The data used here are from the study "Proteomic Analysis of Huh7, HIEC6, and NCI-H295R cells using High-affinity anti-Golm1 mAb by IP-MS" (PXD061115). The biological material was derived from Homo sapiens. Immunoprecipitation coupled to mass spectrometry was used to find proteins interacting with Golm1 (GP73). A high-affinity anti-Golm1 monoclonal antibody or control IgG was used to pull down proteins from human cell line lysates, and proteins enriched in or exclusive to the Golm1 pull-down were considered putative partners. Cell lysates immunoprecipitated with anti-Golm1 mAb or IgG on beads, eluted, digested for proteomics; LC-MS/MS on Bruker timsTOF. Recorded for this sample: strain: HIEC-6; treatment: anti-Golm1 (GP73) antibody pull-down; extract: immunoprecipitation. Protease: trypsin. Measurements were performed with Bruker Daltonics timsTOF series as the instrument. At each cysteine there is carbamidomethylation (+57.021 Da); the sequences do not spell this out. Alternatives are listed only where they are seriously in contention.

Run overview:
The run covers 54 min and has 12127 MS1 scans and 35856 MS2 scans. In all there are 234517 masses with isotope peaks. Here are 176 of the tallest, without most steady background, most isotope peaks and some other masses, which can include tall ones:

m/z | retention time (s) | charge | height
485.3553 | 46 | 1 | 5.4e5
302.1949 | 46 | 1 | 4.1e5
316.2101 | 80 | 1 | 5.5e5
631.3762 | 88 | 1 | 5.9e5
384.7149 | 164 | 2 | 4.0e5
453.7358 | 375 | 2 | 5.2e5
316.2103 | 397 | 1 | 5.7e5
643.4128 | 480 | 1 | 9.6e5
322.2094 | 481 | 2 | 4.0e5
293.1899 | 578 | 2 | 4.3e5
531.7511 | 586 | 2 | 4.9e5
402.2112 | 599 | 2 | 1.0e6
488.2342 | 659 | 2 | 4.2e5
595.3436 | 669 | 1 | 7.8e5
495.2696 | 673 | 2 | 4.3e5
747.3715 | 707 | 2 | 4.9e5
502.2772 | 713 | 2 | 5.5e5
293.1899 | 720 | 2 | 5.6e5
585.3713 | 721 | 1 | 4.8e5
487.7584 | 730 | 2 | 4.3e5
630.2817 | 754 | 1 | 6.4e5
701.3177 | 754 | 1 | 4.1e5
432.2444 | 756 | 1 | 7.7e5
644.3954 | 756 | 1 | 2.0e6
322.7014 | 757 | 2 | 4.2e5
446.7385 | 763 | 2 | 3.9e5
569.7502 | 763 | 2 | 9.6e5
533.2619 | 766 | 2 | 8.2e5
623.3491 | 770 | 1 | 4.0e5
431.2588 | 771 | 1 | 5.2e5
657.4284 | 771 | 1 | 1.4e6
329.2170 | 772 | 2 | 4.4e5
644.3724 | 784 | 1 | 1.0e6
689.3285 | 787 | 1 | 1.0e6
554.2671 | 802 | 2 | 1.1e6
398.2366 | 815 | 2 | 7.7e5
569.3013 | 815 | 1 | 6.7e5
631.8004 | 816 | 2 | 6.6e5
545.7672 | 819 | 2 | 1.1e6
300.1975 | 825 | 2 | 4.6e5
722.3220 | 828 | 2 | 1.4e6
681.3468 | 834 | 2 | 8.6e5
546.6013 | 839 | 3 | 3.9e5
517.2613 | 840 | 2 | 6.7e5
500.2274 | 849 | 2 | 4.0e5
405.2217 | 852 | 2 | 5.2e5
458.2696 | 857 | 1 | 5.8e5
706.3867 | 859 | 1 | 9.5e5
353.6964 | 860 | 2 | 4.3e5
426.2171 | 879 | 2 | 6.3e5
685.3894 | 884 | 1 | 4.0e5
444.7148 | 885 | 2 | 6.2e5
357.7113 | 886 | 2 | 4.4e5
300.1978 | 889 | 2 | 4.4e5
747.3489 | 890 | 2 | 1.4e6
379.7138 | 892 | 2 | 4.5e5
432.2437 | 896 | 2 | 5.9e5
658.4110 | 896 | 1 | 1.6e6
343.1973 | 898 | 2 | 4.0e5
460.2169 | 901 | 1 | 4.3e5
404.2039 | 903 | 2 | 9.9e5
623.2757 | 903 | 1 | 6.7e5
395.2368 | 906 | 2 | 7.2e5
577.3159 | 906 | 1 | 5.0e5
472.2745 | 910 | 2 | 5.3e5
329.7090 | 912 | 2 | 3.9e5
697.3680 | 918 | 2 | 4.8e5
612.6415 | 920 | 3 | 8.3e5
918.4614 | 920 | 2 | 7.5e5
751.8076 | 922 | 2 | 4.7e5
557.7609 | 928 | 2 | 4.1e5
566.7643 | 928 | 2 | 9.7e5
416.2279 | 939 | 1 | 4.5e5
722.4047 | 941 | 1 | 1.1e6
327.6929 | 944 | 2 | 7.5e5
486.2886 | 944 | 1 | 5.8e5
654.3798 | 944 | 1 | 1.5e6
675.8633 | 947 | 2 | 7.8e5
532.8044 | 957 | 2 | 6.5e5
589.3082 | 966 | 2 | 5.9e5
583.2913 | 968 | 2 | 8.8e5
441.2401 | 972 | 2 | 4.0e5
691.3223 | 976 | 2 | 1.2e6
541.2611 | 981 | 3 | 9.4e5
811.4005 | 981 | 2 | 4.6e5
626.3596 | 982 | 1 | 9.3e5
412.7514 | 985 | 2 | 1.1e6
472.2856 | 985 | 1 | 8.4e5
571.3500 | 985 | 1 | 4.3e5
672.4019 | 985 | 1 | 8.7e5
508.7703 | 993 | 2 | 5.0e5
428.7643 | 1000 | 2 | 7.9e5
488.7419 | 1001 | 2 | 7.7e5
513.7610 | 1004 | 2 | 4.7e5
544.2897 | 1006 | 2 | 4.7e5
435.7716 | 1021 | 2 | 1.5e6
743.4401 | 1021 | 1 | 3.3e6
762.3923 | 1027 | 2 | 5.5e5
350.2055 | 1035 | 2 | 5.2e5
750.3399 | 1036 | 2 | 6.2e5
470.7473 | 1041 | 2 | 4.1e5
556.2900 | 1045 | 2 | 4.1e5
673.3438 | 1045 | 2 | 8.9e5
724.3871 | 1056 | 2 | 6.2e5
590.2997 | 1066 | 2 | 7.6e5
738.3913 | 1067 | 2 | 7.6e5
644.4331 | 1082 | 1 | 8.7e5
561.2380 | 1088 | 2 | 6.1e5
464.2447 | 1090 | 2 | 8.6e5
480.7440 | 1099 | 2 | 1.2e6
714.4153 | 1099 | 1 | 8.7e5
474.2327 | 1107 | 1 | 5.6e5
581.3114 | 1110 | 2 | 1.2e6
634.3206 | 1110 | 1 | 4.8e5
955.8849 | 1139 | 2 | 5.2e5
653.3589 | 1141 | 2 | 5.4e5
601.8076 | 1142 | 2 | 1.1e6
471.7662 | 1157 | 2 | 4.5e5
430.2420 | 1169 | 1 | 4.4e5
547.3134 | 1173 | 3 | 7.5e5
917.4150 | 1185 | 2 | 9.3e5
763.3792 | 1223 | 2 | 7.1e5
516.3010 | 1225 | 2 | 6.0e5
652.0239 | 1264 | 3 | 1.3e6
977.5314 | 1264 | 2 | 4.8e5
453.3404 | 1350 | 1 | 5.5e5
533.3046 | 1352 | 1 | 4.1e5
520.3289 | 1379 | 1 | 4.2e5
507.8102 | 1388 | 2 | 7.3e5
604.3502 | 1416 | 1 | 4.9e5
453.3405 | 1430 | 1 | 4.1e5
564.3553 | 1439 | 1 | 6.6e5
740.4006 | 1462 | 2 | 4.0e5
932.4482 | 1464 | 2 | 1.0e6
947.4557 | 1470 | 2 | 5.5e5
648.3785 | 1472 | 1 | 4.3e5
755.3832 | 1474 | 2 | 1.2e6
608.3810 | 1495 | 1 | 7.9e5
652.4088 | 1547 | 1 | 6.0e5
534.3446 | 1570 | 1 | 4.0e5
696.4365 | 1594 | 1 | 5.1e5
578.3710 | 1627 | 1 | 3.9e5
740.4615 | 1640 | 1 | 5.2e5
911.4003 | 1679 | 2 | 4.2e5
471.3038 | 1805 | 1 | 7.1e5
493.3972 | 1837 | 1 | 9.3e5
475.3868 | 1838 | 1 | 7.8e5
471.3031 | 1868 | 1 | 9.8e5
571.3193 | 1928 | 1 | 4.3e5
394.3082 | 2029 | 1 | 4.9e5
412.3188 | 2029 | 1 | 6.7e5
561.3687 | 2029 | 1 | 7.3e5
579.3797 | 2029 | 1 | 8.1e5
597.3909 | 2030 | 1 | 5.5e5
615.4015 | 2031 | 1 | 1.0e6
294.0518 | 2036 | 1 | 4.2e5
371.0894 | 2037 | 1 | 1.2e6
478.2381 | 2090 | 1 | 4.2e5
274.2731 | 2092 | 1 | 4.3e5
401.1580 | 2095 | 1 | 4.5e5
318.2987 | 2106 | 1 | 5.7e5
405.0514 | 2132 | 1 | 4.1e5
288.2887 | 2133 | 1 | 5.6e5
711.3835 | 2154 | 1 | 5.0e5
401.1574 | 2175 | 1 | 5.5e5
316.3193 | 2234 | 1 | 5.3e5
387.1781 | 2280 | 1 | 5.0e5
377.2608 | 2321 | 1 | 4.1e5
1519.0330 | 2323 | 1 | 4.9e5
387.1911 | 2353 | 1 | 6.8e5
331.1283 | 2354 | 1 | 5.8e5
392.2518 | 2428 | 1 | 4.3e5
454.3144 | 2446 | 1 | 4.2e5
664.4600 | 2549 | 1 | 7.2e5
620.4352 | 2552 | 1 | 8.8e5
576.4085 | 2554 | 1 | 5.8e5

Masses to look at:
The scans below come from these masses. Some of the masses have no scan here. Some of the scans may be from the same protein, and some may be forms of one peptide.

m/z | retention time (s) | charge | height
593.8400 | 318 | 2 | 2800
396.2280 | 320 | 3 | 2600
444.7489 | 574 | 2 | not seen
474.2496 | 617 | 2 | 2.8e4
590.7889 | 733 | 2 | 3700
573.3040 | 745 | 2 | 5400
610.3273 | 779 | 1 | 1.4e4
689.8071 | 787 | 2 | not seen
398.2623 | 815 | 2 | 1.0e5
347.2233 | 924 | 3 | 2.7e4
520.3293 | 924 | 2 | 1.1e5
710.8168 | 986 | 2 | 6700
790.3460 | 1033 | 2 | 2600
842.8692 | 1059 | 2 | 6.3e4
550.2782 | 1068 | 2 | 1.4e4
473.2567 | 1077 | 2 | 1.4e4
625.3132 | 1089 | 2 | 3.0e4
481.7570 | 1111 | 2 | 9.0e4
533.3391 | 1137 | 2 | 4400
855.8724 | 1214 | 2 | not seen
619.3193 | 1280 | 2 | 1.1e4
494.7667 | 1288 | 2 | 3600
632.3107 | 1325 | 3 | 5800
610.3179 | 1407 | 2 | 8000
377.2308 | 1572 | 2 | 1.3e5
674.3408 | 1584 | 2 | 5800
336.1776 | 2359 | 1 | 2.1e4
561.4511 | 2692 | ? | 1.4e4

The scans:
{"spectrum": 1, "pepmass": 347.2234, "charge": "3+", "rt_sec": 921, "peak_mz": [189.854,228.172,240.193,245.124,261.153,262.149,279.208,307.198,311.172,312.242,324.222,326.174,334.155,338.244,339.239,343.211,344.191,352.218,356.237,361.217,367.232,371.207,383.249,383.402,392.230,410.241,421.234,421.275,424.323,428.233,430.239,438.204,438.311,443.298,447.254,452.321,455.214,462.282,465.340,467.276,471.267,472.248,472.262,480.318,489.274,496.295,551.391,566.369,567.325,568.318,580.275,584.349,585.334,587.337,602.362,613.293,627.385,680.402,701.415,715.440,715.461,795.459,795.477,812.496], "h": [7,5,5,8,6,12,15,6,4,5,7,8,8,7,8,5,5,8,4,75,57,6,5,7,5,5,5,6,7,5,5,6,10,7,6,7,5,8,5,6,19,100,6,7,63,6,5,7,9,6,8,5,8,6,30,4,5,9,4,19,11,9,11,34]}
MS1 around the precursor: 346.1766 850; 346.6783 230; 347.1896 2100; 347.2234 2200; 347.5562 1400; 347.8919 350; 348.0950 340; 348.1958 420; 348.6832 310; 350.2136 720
Annotation:
| m/z | ion |
|---|---|
| 262.149 | y2 |
| 361.217 | y3 |
| 489.274 | y4 |
| 602.362 | y5 |
| 715.440 | y6 |
| 812.496 | y7 |
| 228.172 | b2 |
| 438.311 | b4 |
| 551.391 | b5 |
| 245.124 | y2-NH3 |
| 343.211 | y3-H2O |
| 344.191 | y3-NH3 |
| 471.267 | y4-H2O |
| 472.248 | y4-NH3 |
| 584.349 | y5-H2O |
| 585.334 | y5-NH3 |
| 795.477 | y7-NH3 |
| 462.282 | y8-NH3^2+ |
| 421.275 | b4-NH3 |
| 339.239 | int(KPL) |
| 452.321 | int(KPLL) |
Hits:
- VKPLLQVSR (0.99)

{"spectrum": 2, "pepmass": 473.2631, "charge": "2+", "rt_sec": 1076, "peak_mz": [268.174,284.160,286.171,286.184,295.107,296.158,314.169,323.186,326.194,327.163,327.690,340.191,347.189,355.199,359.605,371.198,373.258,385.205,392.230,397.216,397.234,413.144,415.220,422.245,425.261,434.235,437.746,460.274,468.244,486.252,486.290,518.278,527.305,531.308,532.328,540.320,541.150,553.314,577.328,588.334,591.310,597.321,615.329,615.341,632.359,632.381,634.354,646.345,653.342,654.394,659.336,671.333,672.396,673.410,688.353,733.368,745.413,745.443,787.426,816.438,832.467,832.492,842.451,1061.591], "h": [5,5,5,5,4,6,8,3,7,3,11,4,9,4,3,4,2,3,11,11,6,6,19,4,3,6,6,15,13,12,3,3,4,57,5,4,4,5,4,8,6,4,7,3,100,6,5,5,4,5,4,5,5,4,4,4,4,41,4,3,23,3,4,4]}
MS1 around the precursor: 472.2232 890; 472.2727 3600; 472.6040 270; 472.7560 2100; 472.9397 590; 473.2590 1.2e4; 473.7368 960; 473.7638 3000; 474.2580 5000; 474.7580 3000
Annotation:
| m/z | ion |
|---|---|
| 347.189 | y3 |
| 460.274 | y4 |
| 531.308 | y5 |
| 632.359 | y6 |
| 745.443 | y7 |
| 832.467 | y8 |
| 314.169 | b3 |
| 415.220 | b4 |
| 486.252 | b5 |
| 615.329 | y6-NH3 |
| 296.158 | b3-H2O |
| 468.244 | b5-H2O |
| 286.171 | a3 |
| 385.205 | int(ALEA) |
Hits:
- [Acetyl]-ASITALEAK (0.85)
- anything else (0.15)

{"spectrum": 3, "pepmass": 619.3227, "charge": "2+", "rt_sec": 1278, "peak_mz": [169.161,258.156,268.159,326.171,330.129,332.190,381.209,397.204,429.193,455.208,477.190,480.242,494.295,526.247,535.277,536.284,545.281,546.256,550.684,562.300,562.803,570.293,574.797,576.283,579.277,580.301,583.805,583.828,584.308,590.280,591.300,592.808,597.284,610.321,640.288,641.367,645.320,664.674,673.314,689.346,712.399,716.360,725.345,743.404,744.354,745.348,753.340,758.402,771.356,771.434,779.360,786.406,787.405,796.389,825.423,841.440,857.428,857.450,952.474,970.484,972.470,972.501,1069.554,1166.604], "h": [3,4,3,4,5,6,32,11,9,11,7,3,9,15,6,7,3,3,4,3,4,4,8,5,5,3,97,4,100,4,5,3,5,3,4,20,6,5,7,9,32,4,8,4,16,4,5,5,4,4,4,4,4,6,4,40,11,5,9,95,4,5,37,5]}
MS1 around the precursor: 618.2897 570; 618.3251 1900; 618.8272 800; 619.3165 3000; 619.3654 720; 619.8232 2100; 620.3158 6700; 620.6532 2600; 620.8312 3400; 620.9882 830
Annotation:
| m/z | ion |
|---|---|
| 381.209 | y3 |
| 494.295 | y4 |
| 641.367 | y5 |
| 712.399 | y6 |
| 841.440 | y7 |
| 970.484 | y8 |
| 1069.554 | y9 |
| 535.277 | y9^2+ |
| 1166.604 | y10 |
| 583.805 | y10^2+ |
| 397.204 | b4 |
| 526.247 | b5 |
| 597.284 | b6 |
| 744.354 | b7 |
| 857.428 | b8 |
| 952.474 | y8-H2O |
| 574.797 | y10-H2O^2+ |
| 579.277 | b6-H2O |
| 716.360 | a7 |
| 610.321 | prec-H2O^2+ |
| 326.171 | int(PVE) |
| 330.129 | int(EEA) |
| 429.193 | int(VEEA) |
| 455.208 | int(PVEE) |
| 673.314 | int(PVEEAF) |
| 584.308 | y10^2+ isotope |
Hits:
- APVEEAFLYAK (0.99)

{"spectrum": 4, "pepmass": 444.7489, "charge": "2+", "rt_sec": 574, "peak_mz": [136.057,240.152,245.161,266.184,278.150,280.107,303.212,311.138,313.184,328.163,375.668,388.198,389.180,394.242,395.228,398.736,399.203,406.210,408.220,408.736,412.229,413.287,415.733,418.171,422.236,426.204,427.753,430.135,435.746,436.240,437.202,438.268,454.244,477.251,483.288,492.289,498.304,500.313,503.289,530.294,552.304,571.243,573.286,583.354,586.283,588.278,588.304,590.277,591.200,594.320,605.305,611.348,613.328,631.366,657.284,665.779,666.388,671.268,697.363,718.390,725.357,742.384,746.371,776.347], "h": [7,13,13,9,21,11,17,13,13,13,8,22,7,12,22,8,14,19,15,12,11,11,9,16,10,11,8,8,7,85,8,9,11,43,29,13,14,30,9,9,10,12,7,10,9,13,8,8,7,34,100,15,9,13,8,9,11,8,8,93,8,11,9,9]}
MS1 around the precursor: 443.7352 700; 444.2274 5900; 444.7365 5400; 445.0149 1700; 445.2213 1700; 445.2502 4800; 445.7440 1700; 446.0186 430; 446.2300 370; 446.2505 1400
Annotation:
| m/z | ion |
|---|---|
| 278.150 | y2 |
| 406.210 | y3 |
| 477.251 | y4 |
| 605.305 | y5 |
| 718.390 | y6 |
| 483.288 | b4 |
| 611.348 | b5 |
| 742.384 | b6 |
| 388.198 | y3-H2O |
| 389.180 | y3-NH3 |
| 588.278 | y5-NH3 |
| 266.184 | b2-H2O |
| 394.242 | b3-H2O |
| 395.228 | b3-NH3 |
| 594.320 | b5-NH3 |
| 725.357 | b6-NH3 |
| 583.354 | a5 |
| 435.746 | prec-H2O^2+ |
| 436.240 | prec-NH3^2+ |
| 313.184 | int(LQA) |
Hits:
- [Acetyl]-KLQAQMK (0.90)

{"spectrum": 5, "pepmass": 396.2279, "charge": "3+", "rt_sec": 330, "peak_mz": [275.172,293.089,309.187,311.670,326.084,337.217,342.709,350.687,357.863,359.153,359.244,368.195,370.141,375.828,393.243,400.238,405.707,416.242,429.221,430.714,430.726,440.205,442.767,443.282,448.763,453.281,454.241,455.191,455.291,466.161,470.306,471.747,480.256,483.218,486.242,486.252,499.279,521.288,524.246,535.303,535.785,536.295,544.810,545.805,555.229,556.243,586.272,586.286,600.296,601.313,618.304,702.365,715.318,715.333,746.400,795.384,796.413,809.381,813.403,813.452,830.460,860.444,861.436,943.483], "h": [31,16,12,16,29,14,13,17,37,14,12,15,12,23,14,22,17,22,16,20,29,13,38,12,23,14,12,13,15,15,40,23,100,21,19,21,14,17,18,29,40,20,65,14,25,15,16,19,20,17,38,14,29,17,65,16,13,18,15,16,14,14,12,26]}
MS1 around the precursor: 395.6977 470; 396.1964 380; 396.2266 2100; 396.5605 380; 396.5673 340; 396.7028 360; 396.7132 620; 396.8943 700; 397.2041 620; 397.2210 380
Annotation:
| m/z | ion |
|---|---|
| 275.172 | y2 |
| 618.304 | y5 |
| 746.400 | y6 |
| 860.444 | y7 |
| 430.726 | y7^2+ |
| 480.256 | y8^2+ |
| 342.709 | b6^2+ |
| 486.252 | y4-NH3 |
| 600.296 | y5-H2O |
| 471.747 | y8-NH3^2+ |
| 535.303 | y9-H2O^2+ |
| 535.785 | y9-NH3^2+ |
| 359.153 | int(KDD) |
| 470.306 | int(KVNK) |
Hits:
- VKVNKDDIQK (0.99)

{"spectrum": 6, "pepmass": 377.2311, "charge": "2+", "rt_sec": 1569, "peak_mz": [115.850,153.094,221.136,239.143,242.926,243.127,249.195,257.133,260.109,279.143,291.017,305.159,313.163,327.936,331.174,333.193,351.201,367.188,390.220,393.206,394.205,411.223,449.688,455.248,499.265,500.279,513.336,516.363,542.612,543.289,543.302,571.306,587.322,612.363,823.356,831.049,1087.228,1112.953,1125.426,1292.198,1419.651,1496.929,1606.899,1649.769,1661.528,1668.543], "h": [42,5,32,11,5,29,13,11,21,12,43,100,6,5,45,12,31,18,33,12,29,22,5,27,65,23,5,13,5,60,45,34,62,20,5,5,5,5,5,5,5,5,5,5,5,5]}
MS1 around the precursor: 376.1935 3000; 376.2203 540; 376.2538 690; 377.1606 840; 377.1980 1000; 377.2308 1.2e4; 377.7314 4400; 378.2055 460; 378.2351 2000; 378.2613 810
Annotation: none
Hits: unassigned

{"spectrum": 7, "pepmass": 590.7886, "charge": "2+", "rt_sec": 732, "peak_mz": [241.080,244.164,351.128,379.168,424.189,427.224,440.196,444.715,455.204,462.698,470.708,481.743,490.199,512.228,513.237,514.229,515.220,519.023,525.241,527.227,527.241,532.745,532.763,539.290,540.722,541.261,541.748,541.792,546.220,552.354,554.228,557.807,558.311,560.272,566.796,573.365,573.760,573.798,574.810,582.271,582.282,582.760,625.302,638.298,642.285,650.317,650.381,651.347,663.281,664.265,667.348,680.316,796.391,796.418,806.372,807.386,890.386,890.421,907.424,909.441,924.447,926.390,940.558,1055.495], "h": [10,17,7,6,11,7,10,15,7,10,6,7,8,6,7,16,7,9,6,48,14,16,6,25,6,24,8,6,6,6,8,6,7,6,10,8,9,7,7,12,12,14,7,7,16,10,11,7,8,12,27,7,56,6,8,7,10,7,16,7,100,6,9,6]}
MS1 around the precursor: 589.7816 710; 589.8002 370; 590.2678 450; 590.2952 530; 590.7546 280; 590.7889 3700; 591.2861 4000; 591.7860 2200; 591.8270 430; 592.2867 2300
Annotation:
| m/z | ion |
|---|---|
| 244.164 | y2 |
| 539.290 | y5 |
| 667.348 | y6 |
| 796.391 | y7 |
| 924.447 | y8 |
| 1055.495 | y9 |
| 514.229 | b4 |
| 642.285 | b5 |
| 650.317 | y6-NH3 |
| 907.424 | y8-NH3 |
| 582.271 | prec-NH3^2+ |
| 424.189 | int(QGTH) |
Hits:
- [Delta:H(2)C(2)]-VMQEQGTHPK (0.85)
- anything else (0.15)

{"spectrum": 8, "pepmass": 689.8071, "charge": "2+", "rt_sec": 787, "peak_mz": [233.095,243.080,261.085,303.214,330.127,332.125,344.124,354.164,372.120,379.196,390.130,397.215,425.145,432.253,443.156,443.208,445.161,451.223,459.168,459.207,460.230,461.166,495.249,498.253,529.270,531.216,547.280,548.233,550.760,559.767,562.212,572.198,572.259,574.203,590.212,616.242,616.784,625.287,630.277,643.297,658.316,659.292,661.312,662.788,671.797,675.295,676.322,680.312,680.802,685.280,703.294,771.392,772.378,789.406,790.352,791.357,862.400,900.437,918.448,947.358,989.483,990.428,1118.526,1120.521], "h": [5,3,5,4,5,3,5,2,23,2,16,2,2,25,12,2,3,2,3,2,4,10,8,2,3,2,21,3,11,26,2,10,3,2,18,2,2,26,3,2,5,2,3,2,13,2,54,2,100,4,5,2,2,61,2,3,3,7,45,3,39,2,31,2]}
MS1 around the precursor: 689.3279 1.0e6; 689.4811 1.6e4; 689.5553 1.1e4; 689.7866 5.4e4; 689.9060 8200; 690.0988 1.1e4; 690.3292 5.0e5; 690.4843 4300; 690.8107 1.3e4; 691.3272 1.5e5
Annotation:
| m/z | ion |
|---|---|
| 303.214 | y2 |
| 432.253 | y3 |
| 547.280 | y4 |
| 676.322 | y5 |
| 789.406 | y6 |
| 918.448 | y7 |
| 989.483 | y8 |
| 495.249 | y8^2+ |
| 1118.526 | y9 |
| 559.767 | y9^2+ |
| 625.287 | y10^2+ |
| 261.085 | b2 |
| 390.130 | b3 |
| 461.166 | b4 |
| 590.212 | b5 |
| 703.294 | b6 |
| 947.358 | b8 |
| 529.270 | y4-H2O |
| 658.316 | y5-H2O |
| 659.292 | y5-NH3 |
| 771.392 | y6-H2O |
| 772.378 | y6-NH3 |
| 900.437 | y7-H2O |
| 550.760 | y9-H2O^2+ |
| 243.080 | b2-H2O |
| 372.120 | b3-H2O |
| 443.156 | b4-H2O |
| 572.198 | b5-H2O |
| 685.280 | b6-H2O |
| 233.095 | a2 |
| 562.212 | a5 |
| 675.295 | a6 |
| 680.802 | prec-H2O^2+ |
| 330.127 | int(EAE) |
| 332.125 | int(MEA) |
| 443.208 | int(EAEL) |
Hits:
- EMEAELEDERK (0.99)

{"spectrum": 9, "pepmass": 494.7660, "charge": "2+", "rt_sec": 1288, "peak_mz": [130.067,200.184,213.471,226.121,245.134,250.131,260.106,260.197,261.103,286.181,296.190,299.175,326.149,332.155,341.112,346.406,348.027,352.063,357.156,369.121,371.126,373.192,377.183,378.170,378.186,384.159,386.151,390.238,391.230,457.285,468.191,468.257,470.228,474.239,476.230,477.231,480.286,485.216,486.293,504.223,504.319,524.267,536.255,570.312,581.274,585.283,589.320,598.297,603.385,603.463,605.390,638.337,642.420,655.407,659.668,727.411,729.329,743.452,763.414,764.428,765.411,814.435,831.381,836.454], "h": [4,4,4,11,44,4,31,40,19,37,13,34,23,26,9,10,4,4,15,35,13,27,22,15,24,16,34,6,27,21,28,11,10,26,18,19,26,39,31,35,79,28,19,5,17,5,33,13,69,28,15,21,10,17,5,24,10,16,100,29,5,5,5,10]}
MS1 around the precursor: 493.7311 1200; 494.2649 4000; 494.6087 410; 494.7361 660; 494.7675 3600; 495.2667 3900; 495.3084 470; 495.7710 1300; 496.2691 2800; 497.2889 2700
Annotation:
| m/z | ion |
|---|---|
| 260.197 | y2 |
| 391.230 | y3 |
| 504.319 | y4 |
| 603.385 | y5 |
| 763.414 | y6 |
| 226.121 | b2 |
| 386.151 | b3 |
| 485.216 | b4 |
| 598.297 | b5 |
| 729.329 | b6 |
| 369.121 | b3-NH3 |
| 468.191 | b4-NH3 |
| 581.274 | b5-NH3 |
Hits:
- [Delta:H(2)C(2)]-QACVLMIK (0.85)
- anything else (0.15)

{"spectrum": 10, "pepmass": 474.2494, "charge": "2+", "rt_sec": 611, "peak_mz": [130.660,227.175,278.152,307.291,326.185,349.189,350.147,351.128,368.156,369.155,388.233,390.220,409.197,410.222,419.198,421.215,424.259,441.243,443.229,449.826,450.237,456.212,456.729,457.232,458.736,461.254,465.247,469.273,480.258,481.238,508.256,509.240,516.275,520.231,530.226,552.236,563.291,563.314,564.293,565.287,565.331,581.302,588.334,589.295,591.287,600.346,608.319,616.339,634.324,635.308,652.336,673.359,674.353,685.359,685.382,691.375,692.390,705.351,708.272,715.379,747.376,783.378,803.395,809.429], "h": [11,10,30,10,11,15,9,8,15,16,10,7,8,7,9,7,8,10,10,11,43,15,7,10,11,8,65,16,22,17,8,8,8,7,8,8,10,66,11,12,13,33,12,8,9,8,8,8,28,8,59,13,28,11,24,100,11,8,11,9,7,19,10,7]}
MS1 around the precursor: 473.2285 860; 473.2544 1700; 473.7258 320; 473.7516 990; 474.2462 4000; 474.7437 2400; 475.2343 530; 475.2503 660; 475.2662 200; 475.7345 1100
Annotation:
| m/z | ion |
|---|---|
| 278.152 | y2 |
| 349.189 | y3 |
| 450.237 | y4 |
| 563.314 | y5 |
| 691.375 | y6 |
| 410.222 | y7^2+ |
| 674.353 | y6-NH3 |
| 368.156 | b3-NH3 |
| 480.258 | b4-H2O |
| 481.238 | b4-NH3 |
| 581.302 | b5-H2O |
| 652.336 | b6-H2O |
| 783.378 | b7-H2O |
| 465.247 | prec-H2O^2+ |
Hits:
- QQQLTAMK (0.99)

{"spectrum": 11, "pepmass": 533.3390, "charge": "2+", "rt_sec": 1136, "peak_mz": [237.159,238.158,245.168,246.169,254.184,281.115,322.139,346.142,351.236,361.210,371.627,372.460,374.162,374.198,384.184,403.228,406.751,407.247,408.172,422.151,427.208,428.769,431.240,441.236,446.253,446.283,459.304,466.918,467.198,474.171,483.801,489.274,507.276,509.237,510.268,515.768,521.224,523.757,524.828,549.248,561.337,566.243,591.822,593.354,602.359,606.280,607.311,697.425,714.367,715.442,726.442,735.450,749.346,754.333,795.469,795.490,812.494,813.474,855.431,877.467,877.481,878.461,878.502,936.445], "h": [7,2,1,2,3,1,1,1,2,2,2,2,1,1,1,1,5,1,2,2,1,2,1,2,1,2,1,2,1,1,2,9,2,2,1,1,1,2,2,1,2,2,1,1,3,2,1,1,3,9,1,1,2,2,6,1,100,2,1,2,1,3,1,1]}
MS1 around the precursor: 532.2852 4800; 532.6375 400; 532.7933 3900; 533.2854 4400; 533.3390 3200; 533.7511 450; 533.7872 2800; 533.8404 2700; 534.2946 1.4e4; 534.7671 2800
Compared with scan 1, this peptide measures about 26.02 Da heavier. The peaks in common include scan 1's y4, y5, y6 and y7. Shifted by that mass: that scan's b2 to 254.184.
Annotation:
| m/z | ion |
|---|---|
| 489.274 | y4 |
| 602.359 | y5 |
| 715.442 | y6 |
| 812.494 | y7 |
| 406.751 | y7^2+ |
| 254.184 | b2 |
| 351.236 | b3 |
| 446.283 | b8^2+ |
| 697.425 | y6-H2O |
| 795.469 | y7-NH3 |
| 237.159 | b2-NH3 |
| 524.828 | prec-NH3^2+ |
Hits:
- [Delta:H(2)C(2)]-VKPLLQVSR (0.65)
- anything else (0.35)

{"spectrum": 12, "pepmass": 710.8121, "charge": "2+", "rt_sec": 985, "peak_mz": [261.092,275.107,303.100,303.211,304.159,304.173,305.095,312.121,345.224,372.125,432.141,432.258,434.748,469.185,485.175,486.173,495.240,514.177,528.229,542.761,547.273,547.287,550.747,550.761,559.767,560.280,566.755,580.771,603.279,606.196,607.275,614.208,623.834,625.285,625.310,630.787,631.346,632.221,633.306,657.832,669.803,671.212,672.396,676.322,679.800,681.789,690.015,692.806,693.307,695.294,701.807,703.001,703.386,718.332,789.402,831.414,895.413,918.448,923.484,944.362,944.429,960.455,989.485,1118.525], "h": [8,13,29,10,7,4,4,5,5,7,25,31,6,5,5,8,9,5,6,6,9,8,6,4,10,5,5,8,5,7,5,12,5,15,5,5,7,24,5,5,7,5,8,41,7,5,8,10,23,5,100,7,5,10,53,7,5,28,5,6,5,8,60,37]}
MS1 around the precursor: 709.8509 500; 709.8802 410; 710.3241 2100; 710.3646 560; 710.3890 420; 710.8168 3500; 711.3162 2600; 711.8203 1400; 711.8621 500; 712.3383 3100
Compared with scan 8, this peptide measures about 42.01 Da heavier. Recurring here: that scan's y5, y6, y7, y8, y8^2+, y9, y9^2+ and y10^2+. Shifted by that mass: scan 8's b2 to 303.100, b3 to 432.141, b5 to 632.221.
Annotation:
| m/z | ion |
|---|---|
| 303.211 | y2 |
| 432.258 | y3 |
| 547.287 | y4 |
| 676.322 | y5 |
| 789.402 | y6 |
| 918.448 | y7 |
| 989.485 | y8 |
| 495.240 | y8^2+ |
| 1118.525 | y9 |
| 559.767 | y9^2+ |
| 625.285 | y10^2+ |
| 303.100 | b2 |
| 432.141 | b3 |
| 632.221 | b5 |
| 550.761 | y9-H2O^2+ |
| 614.208 | b5-H2O |
| 275.107 | a2 |
| 701.807 | prec-H2O^2+ |
Hits:
- [Acetyl]-EMEAELEDERK (0.90)

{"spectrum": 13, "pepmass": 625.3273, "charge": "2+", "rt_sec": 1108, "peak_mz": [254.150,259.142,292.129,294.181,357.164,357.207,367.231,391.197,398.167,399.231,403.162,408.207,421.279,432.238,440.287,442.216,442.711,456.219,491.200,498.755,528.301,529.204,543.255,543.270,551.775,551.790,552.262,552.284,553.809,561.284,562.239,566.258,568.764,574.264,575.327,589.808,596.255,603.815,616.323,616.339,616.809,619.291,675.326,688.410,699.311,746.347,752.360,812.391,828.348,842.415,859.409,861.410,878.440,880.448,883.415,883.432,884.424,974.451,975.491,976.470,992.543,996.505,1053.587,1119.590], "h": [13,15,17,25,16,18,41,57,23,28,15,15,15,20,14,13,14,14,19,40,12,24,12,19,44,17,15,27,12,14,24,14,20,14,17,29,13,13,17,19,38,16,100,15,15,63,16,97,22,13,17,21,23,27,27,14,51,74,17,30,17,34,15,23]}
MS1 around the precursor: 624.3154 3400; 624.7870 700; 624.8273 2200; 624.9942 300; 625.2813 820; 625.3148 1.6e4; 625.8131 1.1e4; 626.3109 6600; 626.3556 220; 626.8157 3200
Annotation: none
Hits: not identified

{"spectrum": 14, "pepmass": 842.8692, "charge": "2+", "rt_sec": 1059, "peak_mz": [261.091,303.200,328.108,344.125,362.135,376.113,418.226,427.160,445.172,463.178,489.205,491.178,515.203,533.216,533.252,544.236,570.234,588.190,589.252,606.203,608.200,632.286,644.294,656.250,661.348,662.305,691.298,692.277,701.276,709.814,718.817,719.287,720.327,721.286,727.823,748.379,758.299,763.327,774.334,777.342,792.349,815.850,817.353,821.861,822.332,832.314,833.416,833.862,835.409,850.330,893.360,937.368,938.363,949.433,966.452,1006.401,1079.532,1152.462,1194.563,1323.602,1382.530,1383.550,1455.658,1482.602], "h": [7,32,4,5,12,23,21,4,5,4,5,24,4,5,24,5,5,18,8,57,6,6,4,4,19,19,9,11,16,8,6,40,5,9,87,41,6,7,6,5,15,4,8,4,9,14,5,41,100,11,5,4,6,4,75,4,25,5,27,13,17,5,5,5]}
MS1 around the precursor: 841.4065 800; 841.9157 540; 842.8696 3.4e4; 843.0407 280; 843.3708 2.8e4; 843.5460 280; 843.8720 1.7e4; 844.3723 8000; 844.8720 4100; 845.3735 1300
Annotation:
| m/z | ion |
|---|---|
| 303.200 | y3 |
| 418.226 | y4 |
| 533.252 | y5 |
| 661.348 | y6 |
| 748.379 | y7 |
| 835.409 | y8 |
| 966.452 | y9 |
| 1079.532 | y10 |
| 1194.563 | y11 |
| 1323.602 | y12 |
| 662.305 | y12^2+ |
| 727.823 | y13^2+ |
| 792.349 | y14^2+ |
| 362.135 | b3 |
| 491.178 | b4 |
| 606.203 | b5 |
| 719.287 | b6 |
| 850.330 | b7 |
| 1382.530 | b12 |
| 949.433 | y9-NH3 |
| 718.817 | y13-H2O^2+ |
| 344.125 | b3-H2O |
| 588.190 | b5-H2O |
| 701.276 | b6-H2O |
| 832.314 | b7-H2O |
| 822.332 | a7 |
| 833.862 | prec-H2O^2+ |
| 261.091 | int(EM) |
| 376.113 | int(MED) |
Hits:
- TEMEDLMSSKDDVGK (0.99)

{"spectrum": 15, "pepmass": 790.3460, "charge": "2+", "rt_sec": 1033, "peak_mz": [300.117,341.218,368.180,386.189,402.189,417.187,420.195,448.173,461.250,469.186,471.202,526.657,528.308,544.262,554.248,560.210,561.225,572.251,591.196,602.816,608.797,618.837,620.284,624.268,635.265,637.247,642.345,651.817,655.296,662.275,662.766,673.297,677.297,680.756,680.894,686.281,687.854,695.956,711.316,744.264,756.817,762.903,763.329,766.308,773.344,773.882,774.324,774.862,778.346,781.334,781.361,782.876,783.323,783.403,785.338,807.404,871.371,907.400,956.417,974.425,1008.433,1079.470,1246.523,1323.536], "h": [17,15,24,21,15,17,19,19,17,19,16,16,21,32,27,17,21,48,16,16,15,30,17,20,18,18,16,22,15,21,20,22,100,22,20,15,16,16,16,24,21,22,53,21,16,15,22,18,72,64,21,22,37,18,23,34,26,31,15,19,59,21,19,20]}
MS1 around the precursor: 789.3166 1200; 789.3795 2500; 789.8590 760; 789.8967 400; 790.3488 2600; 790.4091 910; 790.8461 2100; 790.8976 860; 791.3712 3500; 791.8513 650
Annotation:
| m/z | ion |
|---|---|
| 420.195 | y3 |
| 677.297 | y6 |
| 778.346 | y7 |
| 1008.433 | y9 |
| 1079.470 | y10 |
| 1323.536 | y12 |
| 662.275 | y12^2+ |
| 386.189 | b3 |
| 572.251 | b5 |
| 673.297 | b6 |
| 974.425 | b9 |
| 402.189 | y3-H2O |
| 368.180 | b3-H2O |
| 956.417 | b9-H2O |
| 781.334 | prec-H2O^2+ |
Hits:
- E[Methyl]LEDATETADAMNR (0.80)
- ELE[Methyl]DATETADAMNR (0.10)

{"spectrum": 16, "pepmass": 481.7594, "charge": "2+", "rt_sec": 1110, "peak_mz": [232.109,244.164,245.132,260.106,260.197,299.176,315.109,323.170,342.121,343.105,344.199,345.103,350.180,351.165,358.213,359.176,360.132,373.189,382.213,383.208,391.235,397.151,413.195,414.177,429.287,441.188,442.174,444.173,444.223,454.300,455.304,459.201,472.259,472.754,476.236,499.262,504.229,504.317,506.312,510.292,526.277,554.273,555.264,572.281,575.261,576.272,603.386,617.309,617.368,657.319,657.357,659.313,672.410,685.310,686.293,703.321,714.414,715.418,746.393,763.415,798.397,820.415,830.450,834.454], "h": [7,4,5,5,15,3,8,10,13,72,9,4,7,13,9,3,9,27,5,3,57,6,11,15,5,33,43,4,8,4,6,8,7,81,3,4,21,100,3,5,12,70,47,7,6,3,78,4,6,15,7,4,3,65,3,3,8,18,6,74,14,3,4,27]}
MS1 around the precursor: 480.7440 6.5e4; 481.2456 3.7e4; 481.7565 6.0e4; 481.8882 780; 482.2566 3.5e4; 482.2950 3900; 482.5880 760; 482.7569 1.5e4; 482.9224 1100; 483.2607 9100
Against scan 9, the neutral mass is about 26.01 Da lighter. The peaks in common include that scan's y2, y3, y4, y5 and y6. Shifted by that mass: scan 9's b3 to 360.132, b4 to 459.201, b5 to 572.281, b6 to 703.321.
Annotation:
| m/z | ion |
|---|---|
| 260.197 | y2 |
| 391.235 | y3 |
| 504.317 | y4 |
| 603.386 | y5 |
| 763.415 | y6 |
| 382.213 | y6^2+ |
| 834.454 | y7 |
| 360.132 | b3 |
| 459.201 | b4 |
| 572.281 | b5 |
| 703.321 | b6 |
| 746.393 | y6-NH3 |
| 342.121 | b3-H2O |
| 343.105 | b3-NH3 |
| 441.188 | b4-H2O |
| 442.174 | b4-NH3 |
| 554.273 | b5-H2O |
| 555.264 | b5-NH3 |
| 685.310 | b6-H2O |
| 686.293 | b6-NH3 |
| 798.397 | b7-H2O |
| 472.754 | prec-H2O^2+ |
| 232.109 | int(CV-CO) |
| 245.132 | int(LM) |
| 260.106 | int(CV) |
| 344.199 | int(VLM) |
| 358.213 | int(LMI) |
| 373.189 | int(CVL) |
| 444.223 | int(ACVL) |
| 504.229 | int(CVLM) |
Hits:
- QACVLMIK (0.99)

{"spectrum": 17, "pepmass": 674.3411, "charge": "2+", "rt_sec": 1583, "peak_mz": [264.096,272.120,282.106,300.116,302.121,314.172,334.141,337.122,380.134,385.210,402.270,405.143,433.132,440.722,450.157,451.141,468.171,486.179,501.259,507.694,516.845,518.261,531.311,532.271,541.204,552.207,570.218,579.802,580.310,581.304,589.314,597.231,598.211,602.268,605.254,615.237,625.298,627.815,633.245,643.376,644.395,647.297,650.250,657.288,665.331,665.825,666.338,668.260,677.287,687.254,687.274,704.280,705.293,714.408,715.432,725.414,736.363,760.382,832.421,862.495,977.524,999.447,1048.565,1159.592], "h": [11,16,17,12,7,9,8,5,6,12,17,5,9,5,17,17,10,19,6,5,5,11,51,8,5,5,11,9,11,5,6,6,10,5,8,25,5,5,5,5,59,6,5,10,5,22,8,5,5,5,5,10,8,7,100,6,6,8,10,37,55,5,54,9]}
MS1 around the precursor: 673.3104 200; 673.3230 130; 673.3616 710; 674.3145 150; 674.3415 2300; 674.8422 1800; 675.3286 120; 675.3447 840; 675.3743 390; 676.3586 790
Annotation:
| m/z | ion |
|---|---|
| 402.270 | y4 |
| 531.311 | y5 |
| 644.395 | y6 |
| 715.432 | y7 |
| 862.495 | y8 |
| 977.524 | y9 |
| 1048.565 | y10 |
| 300.116 | b2 |
| 486.179 | b4 |
| 633.245 | b5 |
| 704.280 | b6 |
| 1159.592 | y11-NH3 |
| 579.802 | y11-H2O^2+ |
| 580.310 | y11-NH3^2+ |
| 282.106 | b2-H2O |
| 468.171 | b4-H2O |
| 615.237 | b5-H2O |
| 687.254 | b6-NH3 |
| 999.447 | b9-H2O |
| 272.120 | a2 |
| 605.254 | a5 |
| 665.331 | prec-H2O^2+ |
| 665.825 | prec-NH3^2+ |
Hits:
- [Acetyl]-EQADFAIEALAK (0.80)
- [Acetyl]-EQADFALEALAK (0.10)

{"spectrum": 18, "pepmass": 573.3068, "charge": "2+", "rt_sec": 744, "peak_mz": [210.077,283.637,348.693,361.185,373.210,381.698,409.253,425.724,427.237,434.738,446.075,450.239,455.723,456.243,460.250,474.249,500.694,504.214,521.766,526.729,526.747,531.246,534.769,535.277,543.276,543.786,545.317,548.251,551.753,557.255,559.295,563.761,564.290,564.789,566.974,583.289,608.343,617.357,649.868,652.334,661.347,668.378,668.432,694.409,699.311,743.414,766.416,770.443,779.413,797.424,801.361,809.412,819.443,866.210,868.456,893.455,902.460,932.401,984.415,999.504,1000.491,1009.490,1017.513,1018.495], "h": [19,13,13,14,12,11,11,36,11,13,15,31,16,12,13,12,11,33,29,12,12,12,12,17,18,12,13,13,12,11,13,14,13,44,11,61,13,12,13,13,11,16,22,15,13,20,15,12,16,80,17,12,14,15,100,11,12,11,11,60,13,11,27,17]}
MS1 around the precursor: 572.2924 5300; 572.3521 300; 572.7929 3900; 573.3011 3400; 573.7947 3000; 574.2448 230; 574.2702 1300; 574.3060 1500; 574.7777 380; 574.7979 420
Annotation:
| m/z | ion |
|---|---|
| 450.239 | y4 |
| 819.443 | y7 |
| 474.249 | y8^2+ |
| 583.289 | b4 |
| 348.693 | b5^2+ |
| 797.424 | b6 |
| 868.456 | b7 |
| 434.738 | b7^2+ |
| 999.504 | b8 |
| 545.317 | y5-H2O |
| 283.637 | b4-NH3^2+ |
| 779.413 | b6-H2O |
| 425.724 | b7-H2O^2+ |
| 427.237 | a3 |
| 564.789 | prec-NH3^2+ |
Hits:
- [Acetyl]-RQQQLTAMK (0.60)
- anything else (0.40)

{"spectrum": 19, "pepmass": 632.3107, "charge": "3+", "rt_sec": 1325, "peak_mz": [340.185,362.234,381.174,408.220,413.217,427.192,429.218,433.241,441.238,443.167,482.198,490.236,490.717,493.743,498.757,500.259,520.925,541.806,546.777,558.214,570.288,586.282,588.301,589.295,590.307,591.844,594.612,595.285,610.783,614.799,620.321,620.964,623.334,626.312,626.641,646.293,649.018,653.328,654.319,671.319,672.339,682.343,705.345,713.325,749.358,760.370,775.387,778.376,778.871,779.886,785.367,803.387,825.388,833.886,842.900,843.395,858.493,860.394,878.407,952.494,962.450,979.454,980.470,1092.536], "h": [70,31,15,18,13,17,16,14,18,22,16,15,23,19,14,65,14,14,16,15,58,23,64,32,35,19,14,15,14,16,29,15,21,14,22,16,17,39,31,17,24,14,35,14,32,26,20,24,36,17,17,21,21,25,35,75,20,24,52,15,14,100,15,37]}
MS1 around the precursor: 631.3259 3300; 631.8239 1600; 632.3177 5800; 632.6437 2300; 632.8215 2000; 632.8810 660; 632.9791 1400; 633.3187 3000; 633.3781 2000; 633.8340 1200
Annotation:
| m/z | ion |
|---|---|
| 362.234 | y3 |
| 620.321 | y5 |
| 749.358 | y6 |
| 878.407 | y7 |
| 979.454 | y8 |
| 490.236 | y8^2+ |
| 1092.536 | y9 |
| 546.777 | y9^2+ |
| 654.319 | y11^2+ |
| 778.376 | y13^2+ |
| 842.900 | y14^2+ |
| 340.185 | b3 |
| 588.301 | b5 |
| 803.387 | b7 |
| 860.394 | y7-H2O |
| 595.285 | y10-NH3^2+ |
| 833.886 | y14-H2O^2+ |
| 570.288 | b5-H2O |
| 785.367 | b7-H2O |
| 626.312 | prec-H2O^3+ |
| 626.641 | prec-NH3^3+ |
| 778.871 | y13^2+ isotope |
Hits:
- [Delta:H(2)C(2)]-IAEFTTNLTEEEEKSK (0.90)

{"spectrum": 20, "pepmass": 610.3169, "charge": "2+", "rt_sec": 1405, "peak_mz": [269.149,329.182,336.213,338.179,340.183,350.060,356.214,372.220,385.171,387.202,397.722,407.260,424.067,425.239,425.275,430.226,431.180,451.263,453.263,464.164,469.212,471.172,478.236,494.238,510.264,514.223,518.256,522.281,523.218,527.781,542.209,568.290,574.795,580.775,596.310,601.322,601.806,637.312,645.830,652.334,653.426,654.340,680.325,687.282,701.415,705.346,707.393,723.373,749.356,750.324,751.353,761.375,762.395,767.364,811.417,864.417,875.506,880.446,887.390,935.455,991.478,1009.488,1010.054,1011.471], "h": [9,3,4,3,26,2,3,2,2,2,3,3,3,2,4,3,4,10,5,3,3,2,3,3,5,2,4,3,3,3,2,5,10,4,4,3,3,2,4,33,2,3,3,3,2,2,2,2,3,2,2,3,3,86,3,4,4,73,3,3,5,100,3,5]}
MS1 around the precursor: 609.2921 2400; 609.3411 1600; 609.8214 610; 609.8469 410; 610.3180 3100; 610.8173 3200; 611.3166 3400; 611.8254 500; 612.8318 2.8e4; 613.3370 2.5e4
Annotation:
| m/z | ion |
|---|---|
| 338.179 | y2 |
| 451.263 | y3 |
| 652.334 | y5 |
| 767.364 | y6 |
| 880.446 | y7 |
| 1009.488 | y8 |
| 340.183 | b3 |
| 453.263 | b4 |
| 568.290 | b5 |
| 749.356 | y6-H2O |
| 750.324 | y6-NH3 |
| 991.478 | y8-H2O |
| 637.312 | b6-H2O |
| 751.353 | b7-H2O |
| 425.275 | a4 |
| 601.806 | prec-NH3^2+ |
| 356.214 | int(LEL) |
Hits:
- [Delta:H(2)C(2)]-ALELDSNLYR (0.80)
- anything else (0.20)

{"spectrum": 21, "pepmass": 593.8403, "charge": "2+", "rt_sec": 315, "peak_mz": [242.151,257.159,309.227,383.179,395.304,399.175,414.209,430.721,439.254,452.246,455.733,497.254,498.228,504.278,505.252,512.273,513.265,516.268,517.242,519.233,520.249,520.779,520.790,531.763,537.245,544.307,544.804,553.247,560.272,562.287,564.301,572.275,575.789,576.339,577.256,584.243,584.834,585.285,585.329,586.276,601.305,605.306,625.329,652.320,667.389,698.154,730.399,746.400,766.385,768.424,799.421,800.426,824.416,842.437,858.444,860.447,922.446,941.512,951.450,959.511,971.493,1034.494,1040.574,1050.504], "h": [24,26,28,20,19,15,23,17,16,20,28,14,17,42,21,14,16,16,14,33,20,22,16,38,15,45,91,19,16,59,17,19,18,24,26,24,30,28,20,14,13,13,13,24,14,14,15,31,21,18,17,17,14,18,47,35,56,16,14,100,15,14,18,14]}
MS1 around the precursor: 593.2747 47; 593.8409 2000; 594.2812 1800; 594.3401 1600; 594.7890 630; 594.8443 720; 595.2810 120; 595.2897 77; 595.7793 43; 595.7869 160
Same neutral mass as scan 5, at another charge and at about the same time. Shared peaks include scan 5's y6, y7 and y7^2+.
Annotation:
| m/z | ion |
|---|---|
| 746.400 | y6 |
| 860.447 | y7 |
| 430.721 | y7^2+ |
| 959.511 | y8 |
| 544.307 | y9^2+ |
| 799.421 | b7 |
| 1040.574 | b9 |
| 520.790 | b9^2+ |
| 257.159 | y2-H2O |
| 842.437 | y7-H2O |
| 941.512 | y8-H2O |
| 309.227 | b3-H2O |
| 667.389 | b6-NH3 |
| 512.273 | b9-NH3^2+ |
| 584.834 | prec-H2O^2+ |
| 585.329 | prec-NH3^2+ |
| 800.426 | b7 isotope |
Hits:
- VKVNKDDIQK (0.99)

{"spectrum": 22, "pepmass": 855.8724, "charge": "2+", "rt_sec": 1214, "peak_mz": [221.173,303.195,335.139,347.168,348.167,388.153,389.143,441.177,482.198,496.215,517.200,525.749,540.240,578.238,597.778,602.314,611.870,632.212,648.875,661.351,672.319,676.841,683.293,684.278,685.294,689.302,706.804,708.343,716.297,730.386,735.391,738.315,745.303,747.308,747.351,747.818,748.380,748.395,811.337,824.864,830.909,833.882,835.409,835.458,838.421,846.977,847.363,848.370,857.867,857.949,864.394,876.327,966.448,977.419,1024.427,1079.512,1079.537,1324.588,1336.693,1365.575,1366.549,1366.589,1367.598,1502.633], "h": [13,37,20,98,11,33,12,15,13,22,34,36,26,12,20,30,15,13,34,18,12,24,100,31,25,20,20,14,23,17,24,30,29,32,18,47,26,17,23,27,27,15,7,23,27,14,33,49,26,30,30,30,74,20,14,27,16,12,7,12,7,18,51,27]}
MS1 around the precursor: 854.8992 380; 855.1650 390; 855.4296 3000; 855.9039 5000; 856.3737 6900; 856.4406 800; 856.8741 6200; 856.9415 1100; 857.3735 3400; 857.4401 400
Against scan 14, the neutral mass is about 26.01 Da heavier. Shared peaks include that scan's y6, y7, y8, y9 and y10. Shifted by that mass: scan 14's b5 to 632.212, b6 to 745.303, b7 to 876.327.
Annotation:
| m/z | ion |
|---|---|
| 661.351 | y6 |
| 748.380 | y7 |
| 835.409 | y8 |
| 966.448 | y9 |
| 1079.537 | y10 |
| 597.778 | y11^2+ |
| 388.153 | b3 |
| 517.200 | b4 |
| 632.212 | b5 |
| 745.303 | b6 |
| 876.327 | b7 |
| 847.363 | prec-NH3^2+ |
Hits:
- [Delta:H(2)C(2)]-TEMEDLMSSKDDVGK (0.90)

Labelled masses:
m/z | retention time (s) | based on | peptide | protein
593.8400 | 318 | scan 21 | VKVNKDDIQK | MYH9
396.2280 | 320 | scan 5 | VKVNKDDIQK | MYH9
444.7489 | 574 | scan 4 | [Acetyl]-KLQAQMK | MYH9 (or a close relative)
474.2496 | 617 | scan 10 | QQQLTAMK | MYH9 (or a close relative)
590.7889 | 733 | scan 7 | [Delta:H(2)C(2)]-VMQEQGTHPK | MYH9
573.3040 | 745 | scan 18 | [Acetyl]-RQQQLTAMK (uncertain) | MYH9 (or a close relative), if the peptide is right
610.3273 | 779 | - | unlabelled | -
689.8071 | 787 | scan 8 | EMEAELEDERK | MYH9
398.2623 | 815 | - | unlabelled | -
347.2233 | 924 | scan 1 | VKPLLQVSR | MYH9
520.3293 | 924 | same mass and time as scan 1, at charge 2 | VKPLLQVSR | MYH9
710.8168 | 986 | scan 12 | [Acetyl]-EMEAELEDERK | MYH9
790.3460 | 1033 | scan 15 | E[Methyl]LEDATETADAMNR (site uncertain) | MYH9
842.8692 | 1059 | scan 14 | TEMEDLMSSKDDVGK | MYH9
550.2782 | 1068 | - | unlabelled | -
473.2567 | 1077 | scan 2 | [Acetyl]-ASITALEAK | MYH9
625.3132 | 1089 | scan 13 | unlabelled | -
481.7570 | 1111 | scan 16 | QACVLMIK | MYH9
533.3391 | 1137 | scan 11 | [Delta:H(2)C(2)]-VKPLLQVSR (uncertain) | MYH9, if the peptide is right
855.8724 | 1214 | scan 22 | [Delta:H(2)C(2)]-TEMEDLMSSKDDVGK | MYH9
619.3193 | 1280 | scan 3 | APVEEAFLYAK | XPNPEP3
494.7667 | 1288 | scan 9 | [Delta:H(2)C(2)]-QACVLMIK | MYH9
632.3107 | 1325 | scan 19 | [Delta:H(2)C(2)]-IAEFTTNLTEEEEKSK | MYH9
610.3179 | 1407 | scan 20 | [Delta:H(2)C(2)]-ALELDSNLYR (uncertain) | MYH9, if the peptide is right
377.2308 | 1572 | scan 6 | likely a PEG-type polymer or detergent, in a series with steps of C2H4O | -
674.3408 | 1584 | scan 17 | [Acetyl]-EQADFAIEALAK (I or L uncertain) | MYH9 (or a close relative)
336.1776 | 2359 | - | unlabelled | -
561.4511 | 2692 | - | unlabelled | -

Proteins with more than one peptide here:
- Scans 1, 2, 4, 5, 7, 8, 9, 10, 12, 14, 15, 16, 17, 19, 21 and 22: 12 peptides of Myosin-9 (MYH9, P35579). These scans cover residues 65-74, 408-419, 546-555, 738-745, 803-810, 834-842, 1001-1016, 1504-1518, 1593-1603, 1642-1648, 1807-1815 and 1899-1912 of its 1960 residues. 3 of the peptides could also come from a close relative. Scans 11, 18 and 20 may belong here too.